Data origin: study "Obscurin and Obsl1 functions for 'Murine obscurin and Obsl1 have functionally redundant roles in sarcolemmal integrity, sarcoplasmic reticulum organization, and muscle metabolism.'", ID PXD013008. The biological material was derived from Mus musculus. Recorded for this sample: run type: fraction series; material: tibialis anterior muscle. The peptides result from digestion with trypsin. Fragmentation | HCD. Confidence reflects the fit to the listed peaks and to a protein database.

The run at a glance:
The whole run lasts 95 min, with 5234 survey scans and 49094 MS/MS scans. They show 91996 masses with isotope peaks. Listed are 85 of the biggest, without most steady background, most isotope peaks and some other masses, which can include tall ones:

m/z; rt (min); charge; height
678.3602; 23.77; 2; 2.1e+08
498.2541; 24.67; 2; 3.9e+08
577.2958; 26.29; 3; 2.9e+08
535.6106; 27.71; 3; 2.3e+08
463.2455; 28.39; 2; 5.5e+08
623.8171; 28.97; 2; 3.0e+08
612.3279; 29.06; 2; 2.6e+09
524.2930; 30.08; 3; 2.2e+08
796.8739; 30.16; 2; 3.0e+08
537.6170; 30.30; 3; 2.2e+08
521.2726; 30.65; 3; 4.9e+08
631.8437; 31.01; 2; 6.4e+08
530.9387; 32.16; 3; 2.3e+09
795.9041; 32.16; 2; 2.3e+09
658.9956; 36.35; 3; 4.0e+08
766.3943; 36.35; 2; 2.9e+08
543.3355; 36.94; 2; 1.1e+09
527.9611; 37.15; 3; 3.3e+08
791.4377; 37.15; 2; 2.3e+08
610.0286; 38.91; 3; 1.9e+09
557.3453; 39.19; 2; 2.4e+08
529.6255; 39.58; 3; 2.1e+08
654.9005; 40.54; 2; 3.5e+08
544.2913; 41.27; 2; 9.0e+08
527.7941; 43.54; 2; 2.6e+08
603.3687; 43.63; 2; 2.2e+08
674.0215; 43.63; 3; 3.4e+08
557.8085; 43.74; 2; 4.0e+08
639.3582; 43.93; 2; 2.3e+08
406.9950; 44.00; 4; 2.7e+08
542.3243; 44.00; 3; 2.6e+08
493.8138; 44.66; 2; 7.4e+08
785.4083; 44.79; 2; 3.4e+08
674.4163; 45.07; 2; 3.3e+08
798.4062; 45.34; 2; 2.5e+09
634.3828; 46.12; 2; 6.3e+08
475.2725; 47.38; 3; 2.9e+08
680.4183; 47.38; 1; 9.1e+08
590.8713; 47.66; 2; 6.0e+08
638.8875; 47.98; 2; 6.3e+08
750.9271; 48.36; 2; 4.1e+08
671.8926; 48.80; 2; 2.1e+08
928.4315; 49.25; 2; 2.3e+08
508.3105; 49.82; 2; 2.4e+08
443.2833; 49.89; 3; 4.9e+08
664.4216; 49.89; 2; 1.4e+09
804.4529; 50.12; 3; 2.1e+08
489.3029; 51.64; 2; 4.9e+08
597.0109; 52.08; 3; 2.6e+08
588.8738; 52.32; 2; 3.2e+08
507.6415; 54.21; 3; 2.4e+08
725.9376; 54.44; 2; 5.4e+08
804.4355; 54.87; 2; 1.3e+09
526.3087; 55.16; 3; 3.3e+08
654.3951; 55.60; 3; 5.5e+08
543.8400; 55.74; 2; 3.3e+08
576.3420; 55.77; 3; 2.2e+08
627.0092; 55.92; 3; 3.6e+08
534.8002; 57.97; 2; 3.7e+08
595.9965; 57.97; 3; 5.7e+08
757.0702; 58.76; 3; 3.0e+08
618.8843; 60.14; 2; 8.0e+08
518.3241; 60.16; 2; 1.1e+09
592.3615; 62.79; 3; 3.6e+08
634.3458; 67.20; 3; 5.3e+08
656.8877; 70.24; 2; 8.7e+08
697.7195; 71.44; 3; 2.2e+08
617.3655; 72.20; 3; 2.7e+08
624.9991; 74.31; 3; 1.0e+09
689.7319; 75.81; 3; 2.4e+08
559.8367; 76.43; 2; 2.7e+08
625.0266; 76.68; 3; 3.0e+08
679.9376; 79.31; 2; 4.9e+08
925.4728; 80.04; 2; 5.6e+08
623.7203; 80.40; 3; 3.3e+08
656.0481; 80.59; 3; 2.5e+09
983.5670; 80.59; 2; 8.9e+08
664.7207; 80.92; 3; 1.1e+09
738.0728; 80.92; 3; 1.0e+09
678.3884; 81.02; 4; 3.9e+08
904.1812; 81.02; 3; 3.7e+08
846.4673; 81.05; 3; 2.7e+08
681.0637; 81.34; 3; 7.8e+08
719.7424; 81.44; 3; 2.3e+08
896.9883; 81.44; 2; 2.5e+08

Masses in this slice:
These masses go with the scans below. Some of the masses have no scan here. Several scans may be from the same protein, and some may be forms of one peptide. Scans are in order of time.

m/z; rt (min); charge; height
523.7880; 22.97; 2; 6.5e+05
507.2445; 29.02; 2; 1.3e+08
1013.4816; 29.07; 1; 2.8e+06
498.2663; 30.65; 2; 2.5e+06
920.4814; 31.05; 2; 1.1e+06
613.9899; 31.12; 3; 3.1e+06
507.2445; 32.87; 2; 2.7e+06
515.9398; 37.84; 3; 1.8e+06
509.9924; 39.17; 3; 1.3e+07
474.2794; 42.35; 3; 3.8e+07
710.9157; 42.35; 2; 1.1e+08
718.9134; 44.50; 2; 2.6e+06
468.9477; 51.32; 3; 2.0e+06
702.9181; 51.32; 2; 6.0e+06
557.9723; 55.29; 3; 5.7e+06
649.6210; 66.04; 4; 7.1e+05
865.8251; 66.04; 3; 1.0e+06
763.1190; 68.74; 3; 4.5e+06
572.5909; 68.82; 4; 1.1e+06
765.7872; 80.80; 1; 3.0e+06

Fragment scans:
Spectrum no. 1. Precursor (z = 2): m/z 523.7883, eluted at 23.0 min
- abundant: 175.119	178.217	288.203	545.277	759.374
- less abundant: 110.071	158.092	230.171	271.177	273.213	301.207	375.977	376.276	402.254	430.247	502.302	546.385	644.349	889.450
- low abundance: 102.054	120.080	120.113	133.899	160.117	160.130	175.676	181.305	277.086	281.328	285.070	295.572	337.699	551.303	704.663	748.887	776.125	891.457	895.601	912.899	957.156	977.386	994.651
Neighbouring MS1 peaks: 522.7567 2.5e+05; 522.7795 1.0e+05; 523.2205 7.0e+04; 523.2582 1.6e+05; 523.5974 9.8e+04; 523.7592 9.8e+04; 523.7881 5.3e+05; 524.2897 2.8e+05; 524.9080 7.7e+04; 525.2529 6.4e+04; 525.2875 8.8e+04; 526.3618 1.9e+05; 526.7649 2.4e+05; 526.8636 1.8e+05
Peptide call: [+229.1629]-AEDVDLR
Estimated probability: 0.99
Lower-ranked matches: none found
Source protein: Pyruvate kinase PKM (Pkm, P52480)
Identified fragments: 175.119 -> y(1) +R; 288.203 -> y(2) +L; 502.302 -> y(4) +VD; 301.207 -> b(1) +[+229.1629]-A; 430.247 -> b(2) +E; 545.277 -> b(3) +D; 644.349 -> b(4) +V; 759.374 -> b(5) +D; 158.092 -> y(1)-17; 271.177 -> y(2)-17; 273.213 -> a(1); 402.254 -> a(2); 102.054 -> immonium E; 230.171 -> intact tag

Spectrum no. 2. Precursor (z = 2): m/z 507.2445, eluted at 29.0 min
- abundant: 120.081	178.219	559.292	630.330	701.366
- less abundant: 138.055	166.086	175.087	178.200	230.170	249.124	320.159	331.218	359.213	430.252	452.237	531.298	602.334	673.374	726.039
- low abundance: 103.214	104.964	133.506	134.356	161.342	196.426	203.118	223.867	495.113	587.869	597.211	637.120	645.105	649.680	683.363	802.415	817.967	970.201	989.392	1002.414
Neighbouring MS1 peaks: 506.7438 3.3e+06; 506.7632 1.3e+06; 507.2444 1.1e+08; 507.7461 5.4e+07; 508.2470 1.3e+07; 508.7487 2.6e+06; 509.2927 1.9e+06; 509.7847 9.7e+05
Peptide call: [+229.1629]-EAEAAM[+15.9949]F
Estimated probability: 0.99
Lower-ranked matches: none found
Source protein: a variant or close relative of Pyruvate kinase PKM (Pkm, P52480)
Identified fragments: 166.086 -> y(1) +F; 359.213 -> b(1) +[+229.1629]-E; 430.252 -> b(2) +A; 559.292 -> b(3) +E; 630.330 -> b(4) +A; 701.366 -> b(5) +A; 249.124 -> y(2)-64; 320.159 -> y(3)-64; 683.363 -> b(5)-18; 331.218 -> a(1); 531.298 -> a(3); 602.334 -> a(4); 673.374 -> a(5); 120.081 -> immonium F; 230.170 -> intact tag

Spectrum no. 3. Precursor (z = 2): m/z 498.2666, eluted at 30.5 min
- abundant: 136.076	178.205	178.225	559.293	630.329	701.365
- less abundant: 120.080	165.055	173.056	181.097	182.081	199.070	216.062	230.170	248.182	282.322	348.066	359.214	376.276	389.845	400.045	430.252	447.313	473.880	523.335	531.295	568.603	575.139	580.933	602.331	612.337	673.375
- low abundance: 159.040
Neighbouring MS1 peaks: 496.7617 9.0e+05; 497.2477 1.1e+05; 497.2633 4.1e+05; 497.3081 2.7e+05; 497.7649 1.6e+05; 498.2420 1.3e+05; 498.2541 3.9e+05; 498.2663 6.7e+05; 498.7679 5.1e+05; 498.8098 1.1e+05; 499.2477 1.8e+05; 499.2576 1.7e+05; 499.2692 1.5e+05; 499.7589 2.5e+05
Peptide call: [+229.1629]-EAEAAIY
Estimated probability: 0.99
Lower-ranked matches: none found
Source protein: Pyruvate kinase PKM (Pkm, P52480)
Identified fragments: 182.081 -> y(1) +Y; 359.214 -> b(1) +[+229.1629]-E; 430.252 -> b(2) +A; 559.293 -> b(3) +E; 630.329 -> b(4) +A; 701.365 -> b(5) +A; 531.295 -> a(3); 602.331 -> a(4); 673.375 -> a(5); 136.076 -> immonium Y; 230.170 -> intact tag

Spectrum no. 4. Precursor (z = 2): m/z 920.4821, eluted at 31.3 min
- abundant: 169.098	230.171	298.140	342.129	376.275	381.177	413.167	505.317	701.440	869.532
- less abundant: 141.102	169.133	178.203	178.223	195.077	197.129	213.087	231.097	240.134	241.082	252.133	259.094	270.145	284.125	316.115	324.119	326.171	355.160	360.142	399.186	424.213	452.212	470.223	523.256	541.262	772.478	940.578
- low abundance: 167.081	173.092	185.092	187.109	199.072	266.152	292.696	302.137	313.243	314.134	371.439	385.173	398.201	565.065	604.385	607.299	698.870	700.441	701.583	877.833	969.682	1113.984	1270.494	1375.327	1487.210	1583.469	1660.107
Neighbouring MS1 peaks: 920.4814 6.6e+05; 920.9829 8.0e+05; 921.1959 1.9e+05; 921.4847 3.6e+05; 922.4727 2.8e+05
Peptide call: [+42.0106]-SETAPAETAAPAPVEK[+229.1629]
Estimated probability: 0.99
Lower-ranked matches: none found
Source protein: Histone H1.5 (H1-5, P43276)
Identified fragments: 376.275 -> y(1) +K[+229.1629]; 505.317 -> y(2) +E; 604.385 -> y(3) +V; 701.440 -> y(4) +P; 772.478 -> y(5) +A; 869.532 -> y(6) +P; 940.578 -> y(7) +A; 259.094 -> b(2) +[+42.0106]-SE; 360.142 -> b(3) +T; 241.082 -> b(2)-18; 342.129 -> b(3)-18; 413.167 -> b(4)-18; 231.097 -> a(2); 141.102 -> internal-AP-28; 169.098 -> internal-AP; 169.133 -> internal-PV-28; 173.092 -> internal-TA; 197.129 -> internal-PV; 240.134 -> internal-APA; 252.133 -> internal-TAP-18; 266.152 -> internal-PAP; 270.145 -> internal-TAP; 284.125 -> internal-ETA-18; 298.140 -> internal-PAE; 302.137 -> internal-ETA; 326.171 -> internal-PVE; 399.186 -> internal-ETAP; 470.223 -> internal-PAETA; 541.262 -> internal-PAETAA; 230.171 -> intact tag

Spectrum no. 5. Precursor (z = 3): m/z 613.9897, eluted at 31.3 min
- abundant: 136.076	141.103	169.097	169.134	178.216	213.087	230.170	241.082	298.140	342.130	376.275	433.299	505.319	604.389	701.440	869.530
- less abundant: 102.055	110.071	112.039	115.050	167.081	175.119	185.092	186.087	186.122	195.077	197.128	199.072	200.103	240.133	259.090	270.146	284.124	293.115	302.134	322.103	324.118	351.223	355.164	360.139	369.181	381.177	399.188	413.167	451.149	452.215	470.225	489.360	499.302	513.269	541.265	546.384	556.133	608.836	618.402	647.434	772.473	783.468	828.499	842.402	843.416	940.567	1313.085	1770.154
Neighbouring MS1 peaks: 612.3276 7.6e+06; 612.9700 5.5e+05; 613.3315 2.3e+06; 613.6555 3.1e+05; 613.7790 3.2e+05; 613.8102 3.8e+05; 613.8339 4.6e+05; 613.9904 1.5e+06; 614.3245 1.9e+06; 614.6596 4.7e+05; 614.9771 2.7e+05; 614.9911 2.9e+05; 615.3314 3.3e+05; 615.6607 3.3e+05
Same neutral mass as scan 4, in a different charge state and at about the same time. Recurring here: that scan's b(3), y(1), y(2), y(3), y(4), y(5), y(6) and y(7).
Peptide call: [+42.0106]-SETAPAETAAPAPVEK[+229.1629]
Estimated probability: 0.99
Lower-ranked matches: none found
Source protein: Histone H1.5 (H1-5, P43276)
Identified fragments: 376.275 -> y(1) +K[+229.1629]; 505.319 -> y(2) +E; 604.389 -> y(3) +V; 701.440 -> y(4) +P; 351.223 -> y(4)^2; 772.473 -> y(5) +A; 869.530 -> y(6) +P; 940.567 -> y(7) +A; 259.090 -> b(2) +[+42.0106]-SE; 360.139 -> b(3) +T; 241.082 -> b(2)-18; 342.130 -> b(3)-18; 413.167 -> b(4)-18; 102.055 -> a(1); 141.103 -> internal-AP-28; 169.097 -> internal-AP; 169.134 -> internal-PV-28; 197.128 -> internal-PV; 240.133 -> internal-APA; 270.146 -> internal-TAP; 284.124 -> internal-ETA-18; 298.140 -> internal-PAE; 302.134 -> internal-ETA; 399.188 -> internal-ETAP; 470.225 -> internal-PAETA; 541.265 -> internal-PAETAA; 230.170 -> intact tag

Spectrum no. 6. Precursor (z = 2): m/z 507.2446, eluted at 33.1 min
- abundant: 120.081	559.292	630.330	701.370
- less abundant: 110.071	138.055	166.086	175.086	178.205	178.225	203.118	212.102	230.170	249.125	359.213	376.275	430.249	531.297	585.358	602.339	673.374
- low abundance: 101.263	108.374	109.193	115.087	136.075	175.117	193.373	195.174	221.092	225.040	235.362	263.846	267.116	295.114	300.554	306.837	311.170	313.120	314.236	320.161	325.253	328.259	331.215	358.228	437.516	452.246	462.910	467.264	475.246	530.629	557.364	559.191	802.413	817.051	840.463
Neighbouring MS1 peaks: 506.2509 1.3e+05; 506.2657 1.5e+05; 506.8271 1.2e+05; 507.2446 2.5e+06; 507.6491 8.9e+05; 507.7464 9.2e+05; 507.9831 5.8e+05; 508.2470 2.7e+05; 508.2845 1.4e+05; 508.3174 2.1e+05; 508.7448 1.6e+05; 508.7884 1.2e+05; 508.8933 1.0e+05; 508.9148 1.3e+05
Same precursor as scan 2, but 4 min later. Recurring here: scan 2's b(1), b(2), b(3), b(4), b(5) and y(1).
Peptide call: [+229.1629]-EAEAAM[+15.9949]F
Estimated probability: 0.99
Lower-ranked matches: none found
Source protein: a variant or close relative of Pyruvate kinase PKM (Pkm, P52480)
Identified fragments: 166.086 -> y(1) +F; 313.120 -> y(2) +M[+15.9949]; 359.213 -> b(1) +[+229.1629]-E; 430.249 -> b(2) +A; 559.292 -> b(3) +E; 630.330 -> b(4) +A; 701.370 -> b(5) +A; 249.125 -> y(2)-64; 320.161 -> y(3)-64; 331.215 -> a(1); 531.297 -> a(3); 602.339 -> a(4); 673.374 -> a(5); 475.246 -> parent-64^2; 120.081 -> immonium F; 230.170 -> intact tag

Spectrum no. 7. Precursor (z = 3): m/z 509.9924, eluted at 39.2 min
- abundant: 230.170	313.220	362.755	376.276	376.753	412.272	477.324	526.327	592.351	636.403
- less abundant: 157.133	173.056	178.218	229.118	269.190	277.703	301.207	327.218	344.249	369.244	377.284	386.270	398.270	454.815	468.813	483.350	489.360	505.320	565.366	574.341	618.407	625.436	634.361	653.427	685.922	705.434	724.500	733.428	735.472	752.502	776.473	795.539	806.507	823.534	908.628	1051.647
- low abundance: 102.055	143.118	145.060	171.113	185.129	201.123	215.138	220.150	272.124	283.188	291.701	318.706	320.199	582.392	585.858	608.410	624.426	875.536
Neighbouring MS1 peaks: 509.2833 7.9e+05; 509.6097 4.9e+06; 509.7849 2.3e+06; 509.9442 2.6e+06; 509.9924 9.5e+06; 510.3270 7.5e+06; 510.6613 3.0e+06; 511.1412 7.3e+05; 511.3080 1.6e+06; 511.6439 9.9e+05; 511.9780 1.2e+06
Peptide call: [+229.1629]-RPVAVALDTK[+229.1629]
Estimated probability: 0.99
Lower-ranked matches: none found
Source protein: Pyruvate kinase PKM (Pkm, P52480)
Identified fragments: 376.276 -> y(1) +K[+229.1629]; 477.324 -> y(2) +T; 592.351 -> y(3) +D; 705.434 -> y(4) +L; 776.473 -> y(5) +A; 875.536 -> y(6) +V; 386.270 -> b(1) +[+229.1629]-R; 582.392 -> b(3) +PV; 291.701 -> b(3)^2; 653.427 -> b(4) +A; 327.218 -> b(4)^2; 752.502 -> b(5) +V; 376.753 -> b(5)^2; 823.534 -> b(6) +A; 412.272 -> b(6)^2; 468.813 -> b(7)^2 +L; 1051.647 -> b(8) +D; 526.327 -> b(8)^2; 574.341 -> y(3)-18; 565.366 -> b(3)-17; 283.188 -> b(3)-17^2; 636.403 -> b(4)-17; 318.706 -> b(4)-17^2; 735.472 -> b(5)-17; 806.507 -> b(6)-17; 625.436 -> a(4); 724.500 -> a(5); 795.539 -> a(6); 143.118 -> internal-VA-28; 157.133 -> internal-AL-28; 171.113 -> internal-VA; 185.129 -> internal-AL; 201.123 -> internal-LD-28; 229.118 -> internal-LD; 230.170 -> intact tag

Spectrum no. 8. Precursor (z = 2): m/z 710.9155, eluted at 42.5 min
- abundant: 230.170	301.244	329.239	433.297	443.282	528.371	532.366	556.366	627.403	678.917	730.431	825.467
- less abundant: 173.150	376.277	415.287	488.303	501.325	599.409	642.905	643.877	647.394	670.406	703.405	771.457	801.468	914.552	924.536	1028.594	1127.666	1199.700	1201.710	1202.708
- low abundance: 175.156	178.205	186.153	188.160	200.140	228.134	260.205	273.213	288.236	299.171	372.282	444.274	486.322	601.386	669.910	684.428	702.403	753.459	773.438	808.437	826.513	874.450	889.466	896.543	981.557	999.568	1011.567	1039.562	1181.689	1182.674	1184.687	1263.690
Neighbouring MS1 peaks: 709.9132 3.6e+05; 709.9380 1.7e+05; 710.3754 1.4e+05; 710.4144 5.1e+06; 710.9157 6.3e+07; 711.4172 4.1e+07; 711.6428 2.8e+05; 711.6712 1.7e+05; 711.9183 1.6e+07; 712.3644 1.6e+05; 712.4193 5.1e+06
Peptide call: [+229.1629]-VNLAM[+15.9949]DVGK[+229.1629]
Estimated probability: 0.99
Lower-ranked matches: none found
Source protein: Pyruvate kinase PKM (Pkm, P52480)
Identified fragments: 376.277 -> y(1) +K[+229.1629]; 433.297 -> y(2) +G; 532.366 -> y(3) +V; 647.394 -> y(4) +D; 329.239 -> b(1) +[+229.1629]-V; 443.282 -> b(2) +N; 556.366 -> b(3) +L; 627.403 -> b(4) +A; 889.466 -> b(6) +M[+15.9949]D; 730.431 -> y(5)-64; 801.468 -> y(6)-64; 914.552 -> y(7)-64; 1028.594 -> y(8)-64; 825.467 -> b(6)-64; 924.536 -> b(7)-64; 981.557 -> b(8)-64; 301.244 -> a(1); 415.287 -> a(2); 528.371 -> a(3); 599.409 -> a(4); 678.917 -> parent-64^2; 702.403 -> parent-17^2; 299.171 -> internal-NLA; 230.170 -> intact tag

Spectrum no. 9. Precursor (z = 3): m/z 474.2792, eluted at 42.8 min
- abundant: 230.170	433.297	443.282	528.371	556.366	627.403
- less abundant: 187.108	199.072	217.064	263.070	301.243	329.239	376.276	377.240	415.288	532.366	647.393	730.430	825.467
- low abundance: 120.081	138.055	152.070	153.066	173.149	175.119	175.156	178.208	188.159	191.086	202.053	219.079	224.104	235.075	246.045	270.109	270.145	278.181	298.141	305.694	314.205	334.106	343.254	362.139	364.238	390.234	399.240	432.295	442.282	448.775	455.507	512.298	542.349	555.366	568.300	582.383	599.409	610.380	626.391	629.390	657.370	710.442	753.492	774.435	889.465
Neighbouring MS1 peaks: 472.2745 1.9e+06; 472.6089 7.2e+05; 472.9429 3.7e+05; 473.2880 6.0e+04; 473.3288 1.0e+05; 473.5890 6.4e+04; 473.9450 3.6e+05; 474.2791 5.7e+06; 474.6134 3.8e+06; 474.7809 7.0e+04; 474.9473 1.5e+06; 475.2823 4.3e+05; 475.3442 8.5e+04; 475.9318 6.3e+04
The same neutral mass as scan 8, at another charge and at about the same time. The peaks in common include scan 8's b(2), b(3), b(4), b(6), y(1), y(2), y(3) and y(4).
Peptide call: [+229.1629]-VNLAM[+15.9949]DVGK[+229.1629]
Estimated probability: 0.99
Lower-ranked matches: none found
Source protein: Pyruvate kinase PKM (Pkm, P52480)
Identified fragments: 376.276 -> y(1) +K[+229.1629]; 433.297 -> y(2) +G; 532.366 -> y(3) +V; 647.393 -> y(4) +D; 329.239 -> b(1) +[+229.1629]-V; 443.282 -> b(2) +N; 556.366 -> b(3) +L; 627.403 -> b(4) +A; 774.435 -> b(5) +M[+15.9949]; 889.465 -> b(6) +D; 730.430 -> y(5)-64; 610.380 -> b(4)-17; 710.442 -> b(5)-64; 825.467 -> b(6)-64; 301.243 -> a(1); 415.288 -> a(2); 528.371 -> a(3); 599.409 -> a(4); 191.086 -> internal-AM[+15.9949]-28; 219.079 -> internal-AM[+15.9949]; 235.075 -> internal-M[+15.9949]D-28; 263.070 -> internal-M[+15.9949]D; 334.106 -> internal-AM[+15.9949]D; 362.139 -> internal-M[+15.9949]DV; 230.170 -> intact tag

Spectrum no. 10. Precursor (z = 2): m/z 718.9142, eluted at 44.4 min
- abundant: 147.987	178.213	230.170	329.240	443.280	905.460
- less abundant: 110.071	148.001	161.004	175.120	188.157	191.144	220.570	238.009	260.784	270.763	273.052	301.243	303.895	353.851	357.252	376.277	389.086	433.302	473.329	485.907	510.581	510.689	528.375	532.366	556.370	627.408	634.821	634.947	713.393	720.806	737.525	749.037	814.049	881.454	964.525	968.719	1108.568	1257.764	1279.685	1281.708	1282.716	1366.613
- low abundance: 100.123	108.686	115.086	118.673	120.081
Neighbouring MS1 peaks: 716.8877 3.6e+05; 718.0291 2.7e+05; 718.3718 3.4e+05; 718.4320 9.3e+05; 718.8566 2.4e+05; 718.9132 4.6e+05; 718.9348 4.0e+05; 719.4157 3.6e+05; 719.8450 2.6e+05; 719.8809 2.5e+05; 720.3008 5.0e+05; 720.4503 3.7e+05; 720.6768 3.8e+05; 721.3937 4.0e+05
Compared with scan 8, the neutral mass is about 16.00 Da heavier. Shared peaks include that scan's b(1), b(2), b(3), b(4), y(1), y(2) and y(3). Shifted by that mass: that scan's b(6) to 905.460.
Peptide call: [+229.1629]-VNLAM[+31.9898]DVGK[+229.1629]
Estimated probability: 0.90
Lower-ranked matches: none found
Source protein: Pyruvate kinase PKM (Pkm, P52480)
Identified fragments: 376.277 -> y(1) +K[+229.1629]; 433.302 -> y(2) +G; 532.366 -> y(3) +V; 881.454 -> y(6) +AM[+31.9898]D; 1108.568 -> y(8) +NL; 329.240 -> b(1) +[+229.1629]-V; 443.280 -> b(2) +N; 556.370 -> b(3) +L; 627.408 -> b(4) +A; 905.460 -> b(6) +M[+31.9898]D; 301.243 -> a(1); 528.375 -> a(3); 230.170 -> intact tag

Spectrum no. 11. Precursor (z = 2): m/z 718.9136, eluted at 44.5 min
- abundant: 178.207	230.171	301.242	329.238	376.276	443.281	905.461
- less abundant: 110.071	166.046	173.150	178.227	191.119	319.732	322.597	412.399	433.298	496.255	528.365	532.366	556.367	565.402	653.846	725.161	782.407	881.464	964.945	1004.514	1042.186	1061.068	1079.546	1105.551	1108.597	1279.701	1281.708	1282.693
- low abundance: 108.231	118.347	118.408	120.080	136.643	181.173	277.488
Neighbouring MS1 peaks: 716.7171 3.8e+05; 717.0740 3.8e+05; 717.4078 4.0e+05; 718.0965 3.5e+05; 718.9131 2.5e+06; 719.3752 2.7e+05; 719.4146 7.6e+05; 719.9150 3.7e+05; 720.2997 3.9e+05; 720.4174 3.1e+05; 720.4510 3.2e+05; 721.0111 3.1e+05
Same precursor as scan 10 and at about the same time. Shared peaks include scan 10's b(1), b(2), b(3), b(6), y(1), y(2), y(3) and y(6).
Peptide call: [+229.1629]-VNLAM[+31.9898]DVGK[+229.1629]
Estimated probability: 0.85
Lower-ranked matches: something unlisted (confidence 0.15)
Source protein: Pyruvate kinase PKM (Pkm, P52480)
Identified fragments: 376.276 -> y(1) +K[+229.1629]; 433.298 -> y(2) +G; 532.366 -> y(3) +V; 881.464 -> y(6) +AM[+31.9898]D; 1108.597 -> y(8) +NL; 329.238 -> b(1) +[+229.1629]-V; 443.281 -> b(2) +N; 556.367 -> b(3) +L; 905.461 -> b(6) +AM[+31.9898]D; 301.242 -> a(1); 528.365 -> a(3); 230.171 -> intact tag

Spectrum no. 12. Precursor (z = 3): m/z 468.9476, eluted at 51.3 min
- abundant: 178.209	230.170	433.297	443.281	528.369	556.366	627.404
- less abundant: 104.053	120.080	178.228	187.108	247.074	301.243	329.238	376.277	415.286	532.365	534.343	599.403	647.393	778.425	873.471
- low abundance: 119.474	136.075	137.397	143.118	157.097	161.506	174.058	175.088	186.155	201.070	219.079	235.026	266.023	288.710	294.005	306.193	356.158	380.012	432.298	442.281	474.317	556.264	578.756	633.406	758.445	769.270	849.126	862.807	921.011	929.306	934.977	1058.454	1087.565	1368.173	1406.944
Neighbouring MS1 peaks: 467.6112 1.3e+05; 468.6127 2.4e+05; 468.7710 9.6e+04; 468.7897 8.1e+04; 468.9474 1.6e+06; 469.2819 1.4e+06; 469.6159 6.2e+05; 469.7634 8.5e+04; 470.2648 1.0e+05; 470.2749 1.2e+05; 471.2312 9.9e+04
Compared with scan 9, the neutral mass is about 15.99 Da lighter. Shared peaks include that scan's b(1), b(2), b(3), b(4), y(1), y(2), y(3) and y(4). Shifted by that mass: that scan's b(5) to 758.445, b(6) to 873.471.
Peptide call: [+229.1629]-VNLAMDVGK[+229.1629]
Estimated probability: 0.99
Lower-ranked matches: none found
Source protein: Pyruvate kinase PKM (Pkm, P52480)
Identified fragments: 376.277 -> y(1) +K[+229.1629]; 433.297 -> y(2) +G; 532.365 -> y(3) +V; 647.393 -> y(4) +D; 329.238 -> b(1) +[+229.1629]-V; 443.281 -> b(2) +N; 556.366 -> b(3) +L; 627.404 -> b(4) +A; 758.445 -> b(5) +M; 873.471 -> b(6) +D; 301.243 -> a(1); 415.286 -> a(2); 528.369 -> a(3); 157.097 -> internal-VG; 219.079 -> internal-MD-28; 247.074 -> internal-MD; 104.053 -> immonium M; 230.170 -> intact tag

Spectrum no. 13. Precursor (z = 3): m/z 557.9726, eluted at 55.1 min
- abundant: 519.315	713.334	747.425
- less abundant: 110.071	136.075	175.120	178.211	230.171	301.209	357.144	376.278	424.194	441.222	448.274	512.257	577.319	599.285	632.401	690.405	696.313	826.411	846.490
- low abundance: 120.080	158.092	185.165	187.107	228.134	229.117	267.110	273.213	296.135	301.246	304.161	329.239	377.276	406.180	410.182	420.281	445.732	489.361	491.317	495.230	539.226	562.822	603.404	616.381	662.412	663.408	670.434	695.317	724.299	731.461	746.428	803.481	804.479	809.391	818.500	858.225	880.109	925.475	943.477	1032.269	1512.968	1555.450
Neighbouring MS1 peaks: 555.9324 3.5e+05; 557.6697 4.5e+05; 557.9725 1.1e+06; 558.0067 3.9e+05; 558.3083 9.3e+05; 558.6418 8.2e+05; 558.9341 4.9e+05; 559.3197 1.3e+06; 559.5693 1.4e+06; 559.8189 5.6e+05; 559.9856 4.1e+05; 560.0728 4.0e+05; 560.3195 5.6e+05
Peptide call: [+229.1629]-AFALDVINSAHER
Estimated probability: 0.99
Lower-ranked matches: none found
Source protein: Inorganic pyrophosphatase 2, mitochondrial (Ppa2, Q91VM9)
Identified fragments: 175.120 -> y(1) +R; 304.161 -> y(2) +E; 441.222 -> y(3) +H; 512.257 -> y(4) +A; 599.285 -> y(5) +S; 713.334 -> y(6) +N; 826.411 -> y(7) +I; 925.475 -> y(8) +V; 301.209 -> b(1) +[+229.1629]-A; 448.274 -> b(2) +F; 519.315 -> b(3) +A; 632.401 -> b(4) +L; 747.425 -> b(5) +D; 846.490 -> b(6) +V; 158.092 -> y(1)-17; 424.194 -> y(3)-17; 495.230 -> y(4)-17; 695.317 -> y(6)-18; 696.313 -> y(6)-17; 809.391 -> y(7)-17; 273.213 -> a(1); 420.281 -> a(2); 491.317 -> a(3); 818.500 -> a(6); 228.134 -> internal-IN; 229.117 -> internal-LD; 267.110 -> internal-HE; 296.135 -> internal-SAH; 110.071 -> immonium H; 120.080 -> immonium F; 230.171 -> intact tag

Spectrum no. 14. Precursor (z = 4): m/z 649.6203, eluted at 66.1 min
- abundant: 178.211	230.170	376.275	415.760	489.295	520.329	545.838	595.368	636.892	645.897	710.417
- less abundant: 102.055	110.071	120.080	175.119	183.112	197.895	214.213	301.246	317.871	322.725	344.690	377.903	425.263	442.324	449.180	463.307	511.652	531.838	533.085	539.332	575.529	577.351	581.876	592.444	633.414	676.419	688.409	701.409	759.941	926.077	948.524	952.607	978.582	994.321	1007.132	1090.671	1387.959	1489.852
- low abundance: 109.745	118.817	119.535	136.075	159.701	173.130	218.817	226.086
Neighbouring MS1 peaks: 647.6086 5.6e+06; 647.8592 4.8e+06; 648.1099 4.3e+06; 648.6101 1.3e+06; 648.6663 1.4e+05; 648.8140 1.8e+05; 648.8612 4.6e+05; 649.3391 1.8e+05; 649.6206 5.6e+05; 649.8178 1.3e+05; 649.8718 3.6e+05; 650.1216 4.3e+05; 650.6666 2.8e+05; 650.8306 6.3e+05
Peptide call: [+229.1629]-K[+229.1629]GADFLVTEVENGGSLGSK[+229.1629]
Estimated probability: 0.99
Lower-ranked matches: none found
Source protein: Pyruvate kinase PKM (Pkm, P52480)
Identified fragments: 376.275 -> y(1) +K[+229.1629]; 463.307 -> y(2) +S; 520.329 -> y(3) +G; 633.414 -> y(4) +L; 948.524 -> y(8); 322.725 -> b(2)^2 +[+229.1629]-K[+229.1629]G; 415.760 -> b(4)^2 +AD; 489.295 -> b(5)^2 +F; 1090.671 -> b(6) +L; 545.838 -> b(6)^2; 595.368 -> b(7)^2 +V; 645.897 -> b(8)^2 +T; 710.417 -> b(9)^2 +E; 759.941 -> b(10)^2 +V; 636.892 -> b(8)-18^2; 701.409 -> b(9)-18^2; 102.055 -> immonium E; 120.080 -> immonium F; 230.170 -> intact tag

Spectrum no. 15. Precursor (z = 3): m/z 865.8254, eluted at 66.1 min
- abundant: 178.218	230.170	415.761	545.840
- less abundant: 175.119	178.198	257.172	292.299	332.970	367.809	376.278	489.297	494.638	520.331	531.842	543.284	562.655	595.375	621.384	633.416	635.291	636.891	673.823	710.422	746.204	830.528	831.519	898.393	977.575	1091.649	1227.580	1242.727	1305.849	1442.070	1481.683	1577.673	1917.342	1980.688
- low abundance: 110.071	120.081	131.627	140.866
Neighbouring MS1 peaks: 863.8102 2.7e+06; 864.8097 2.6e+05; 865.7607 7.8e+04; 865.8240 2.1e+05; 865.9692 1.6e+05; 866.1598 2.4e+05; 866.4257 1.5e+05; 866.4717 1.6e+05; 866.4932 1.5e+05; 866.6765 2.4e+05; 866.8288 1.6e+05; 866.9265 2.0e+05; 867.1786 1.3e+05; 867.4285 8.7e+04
Same neutral mass as scan 14, at another charge and at about the same time. The peaks in common include that scan's b(4)^2, b(5)^2, b(6)^2, b(7)^2, b(9)^2, y(1), y(3) and y(4).
Peptide call: [+229.1629]-K[+229.1629]GADFLVTEVENGGSLGSK[+229.1629]
Estimated probability: 0.90
Lower-ranked matches: none found
Source protein: Pyruvate kinase PKM (Pkm, P52480)
Identified fragments: 376.278 -> y(1) +K[+229.1629]; 520.331 -> y(3) +GS; 633.416 -> y(4) +L; 830.528 -> b(4); 415.761 -> b(4)^2; 977.575 -> b(5) +F; 489.297 -> b(5)^2; 545.840 -> b(6)^2 +L; 595.375 -> b(7)^2 +V; 710.422 -> b(9)^2 +TE; 636.891 -> b(8)-18^2; 120.081 -> immonium F; 230.170 -> intact tag

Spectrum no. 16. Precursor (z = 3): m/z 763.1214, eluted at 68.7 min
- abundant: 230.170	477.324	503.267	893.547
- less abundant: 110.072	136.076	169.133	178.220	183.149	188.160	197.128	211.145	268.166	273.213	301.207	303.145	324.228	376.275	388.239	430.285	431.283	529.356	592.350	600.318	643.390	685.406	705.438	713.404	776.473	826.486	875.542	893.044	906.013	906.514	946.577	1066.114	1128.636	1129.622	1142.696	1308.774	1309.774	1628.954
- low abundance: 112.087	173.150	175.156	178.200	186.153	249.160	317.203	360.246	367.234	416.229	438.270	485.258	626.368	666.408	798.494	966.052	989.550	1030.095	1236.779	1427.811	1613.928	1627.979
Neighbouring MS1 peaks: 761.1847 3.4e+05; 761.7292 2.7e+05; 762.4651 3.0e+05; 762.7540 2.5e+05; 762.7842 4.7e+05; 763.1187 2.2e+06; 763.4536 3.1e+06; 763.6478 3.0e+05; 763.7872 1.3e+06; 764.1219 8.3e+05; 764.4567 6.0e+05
Compared with scan 7, the neutral mass is about 759.39 Da heavier. Shared peaks include scan 7's y(1), y(2), y(3), y(4), y(5) and y(6). Moved by the same mass, divided by the ion's charge: that scan's b(8)^2 to 906.013 (b(15)^2 here).
Peptide call: [+229.1629]-ASDPILYRPVAVALDTK[+229.1629]
Estimated probability: 0.99
Lower-ranked matches: none found
Source protein: Pyruvate kinase PKM (Pkm, P52480)
Identified fragments: 376.275 -> y(1) +K[+229.1629]; 477.324 -> y(2) +T; 592.350 -> y(3) +D; 705.438 -> y(4) +L; 776.473 -> y(5) +A; 875.542 -> y(6) +V; 438.270 -> y(6)^2; 946.577 -> y(7) +A; 1142.696 -> y(9) +PV; 893.044 -> y(14)^2; 301.207 -> b(1) +[+229.1629]-A; 388.239 -> b(2) +S; 503.267 -> b(3) +D; 600.318 -> b(4) +P; 713.404 -> b(5) +I; 826.486 -> b(6) +L; 989.550 -> b(7) +Y; 906.013 -> b(15)^2; 485.258 -> b(3)-18; 273.213 -> a(1); 360.246 -> a(2); 685.406 -> a(5); 798.494 -> a(6); 169.133 -> internal-PV-28; 183.149 -> internal-PI-28; 197.128 -> internal-PV; 211.145 -> internal-PI; 268.166 -> internal-PVA; 324.228 -> internal-PIL; 367.234 -> internal-PVAV; 643.390 -> internal-PILYR; 112.087 -> immonium R-17; 136.076 -> immonium Y; 230.170 -> intact tag; 906.514 -> b(15)^2 iso1

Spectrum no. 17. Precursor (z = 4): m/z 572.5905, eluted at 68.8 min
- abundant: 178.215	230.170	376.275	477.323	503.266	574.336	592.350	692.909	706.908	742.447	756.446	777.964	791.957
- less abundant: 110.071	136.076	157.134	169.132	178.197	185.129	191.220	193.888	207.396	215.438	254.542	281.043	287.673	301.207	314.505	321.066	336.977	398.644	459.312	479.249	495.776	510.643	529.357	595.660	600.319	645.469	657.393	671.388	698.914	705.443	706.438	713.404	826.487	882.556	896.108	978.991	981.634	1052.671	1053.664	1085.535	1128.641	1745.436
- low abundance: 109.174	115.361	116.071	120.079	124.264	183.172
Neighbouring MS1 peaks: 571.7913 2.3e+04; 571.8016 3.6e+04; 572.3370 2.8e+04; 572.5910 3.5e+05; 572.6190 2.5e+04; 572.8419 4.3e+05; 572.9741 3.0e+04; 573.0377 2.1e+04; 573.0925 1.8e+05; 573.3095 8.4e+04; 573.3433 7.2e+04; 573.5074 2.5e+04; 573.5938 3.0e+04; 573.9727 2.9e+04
Same neutral mass as scan 16, at another charge and at about the same time. The peaks in common include scan 16's b(1), b(3), b(4), b(5), b(6), y(1), y(2) and y(3).
Peptide call: [+229.1629]-ASDPILYRPVAVALDTK[+229.1629]
Estimated probability: 0.99
Lower-ranked matches: none found
Source protein: Pyruvate kinase PKM (Pkm, P52480)
Identified fragments: 376.275 -> y(1) +K[+229.1629]; 477.323 -> y(2) +T; 592.350 -> y(3) +D; 301.207 -> b(1) +[+229.1629]-A; 503.266 -> b(3) +SD; 600.319 -> b(4) +P; 713.404 -> b(5) +I; 826.487 -> b(6) +L; 671.388 -> b(10)^2; 706.908 -> b(11)^2 +A; 756.446 -> b(12)^2 +V; 791.957 -> b(13)^2 +A; 459.312 -> y(2)-18; 574.336 -> y(3)-18; 287.673 -> y(3)-18^2; 157.134 -> internal-AL-28; 185.129 -> internal-AL; 136.076 -> immonium Y; 230.170 -> intact tag

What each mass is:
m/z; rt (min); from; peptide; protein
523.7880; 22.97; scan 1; [+229.1629]-AEDVDLR; Pkm
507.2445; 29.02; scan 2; [+229.1629]-EAEAAM[+15.9949]F; a variant or close relative of Pkm
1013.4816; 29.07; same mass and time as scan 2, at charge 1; [+229.1629]-EAEAAM[+15.9949]F; a variant or close relative of Pkm
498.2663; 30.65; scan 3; [+229.1629]-EAEAAIY; Pkm
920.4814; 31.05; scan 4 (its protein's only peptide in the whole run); [+42.0106]-SETAPAETAAPAPVEK[+229.1629]; H1-5 (rests on one peptide)
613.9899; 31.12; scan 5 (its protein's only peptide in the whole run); [+42.0106]-SETAPAETAAPAPVEK[+229.1629]; H1-5 (rests on one peptide)
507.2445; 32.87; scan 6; [+229.1629]-EAEAAM[+15.9949]F; a variant or close relative of Pkm
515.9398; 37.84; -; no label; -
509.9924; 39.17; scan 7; [+229.1629]-RPVAVALDTK[+229.1629]; Pkm
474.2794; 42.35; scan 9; [+229.1629]-VNLAM[+15.9949]DVGK[+229.1629]; Pkm
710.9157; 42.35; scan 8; [+229.1629]-VNLAM[+15.9949]DVGK[+229.1629]; Pkm
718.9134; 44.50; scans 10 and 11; [+229.1629]-VNLAM[+31.9898]DVGK[+229.1629]; Pkm
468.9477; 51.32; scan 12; [+229.1629]-VNLAMDVGK[+229.1629]; Pkm
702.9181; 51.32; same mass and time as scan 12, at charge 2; [+229.1629]-VNLAMDVGK[+229.1629]; Pkm
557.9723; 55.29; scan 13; [+229.1629]-AFALDVINSAHER; Ppa2
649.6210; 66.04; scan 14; [+229.1629]-K[+229.1629]GADFLVTEVENGGSLGSK[+229.1629]; Pkm
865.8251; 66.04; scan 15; [+229.1629]-K[+229.1629]GADFLVTEVENGGSLGSK[+229.1629]; Pkm
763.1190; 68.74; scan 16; [+229.1629]-ASDPILYRPVAVALDTK[+229.1629]; Pkm
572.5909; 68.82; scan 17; [+229.1629]-ASDPILYRPVAVALDTK[+229.1629]; Pkm
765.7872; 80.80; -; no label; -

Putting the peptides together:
- Scans 1, 2, 3, 6, 7, 8, 9, 10, 11, 12, 14, 15, 16 and 17: 7 peptides of Pyruvate kinase PKM (Pkm, P52480) or of its close relatives.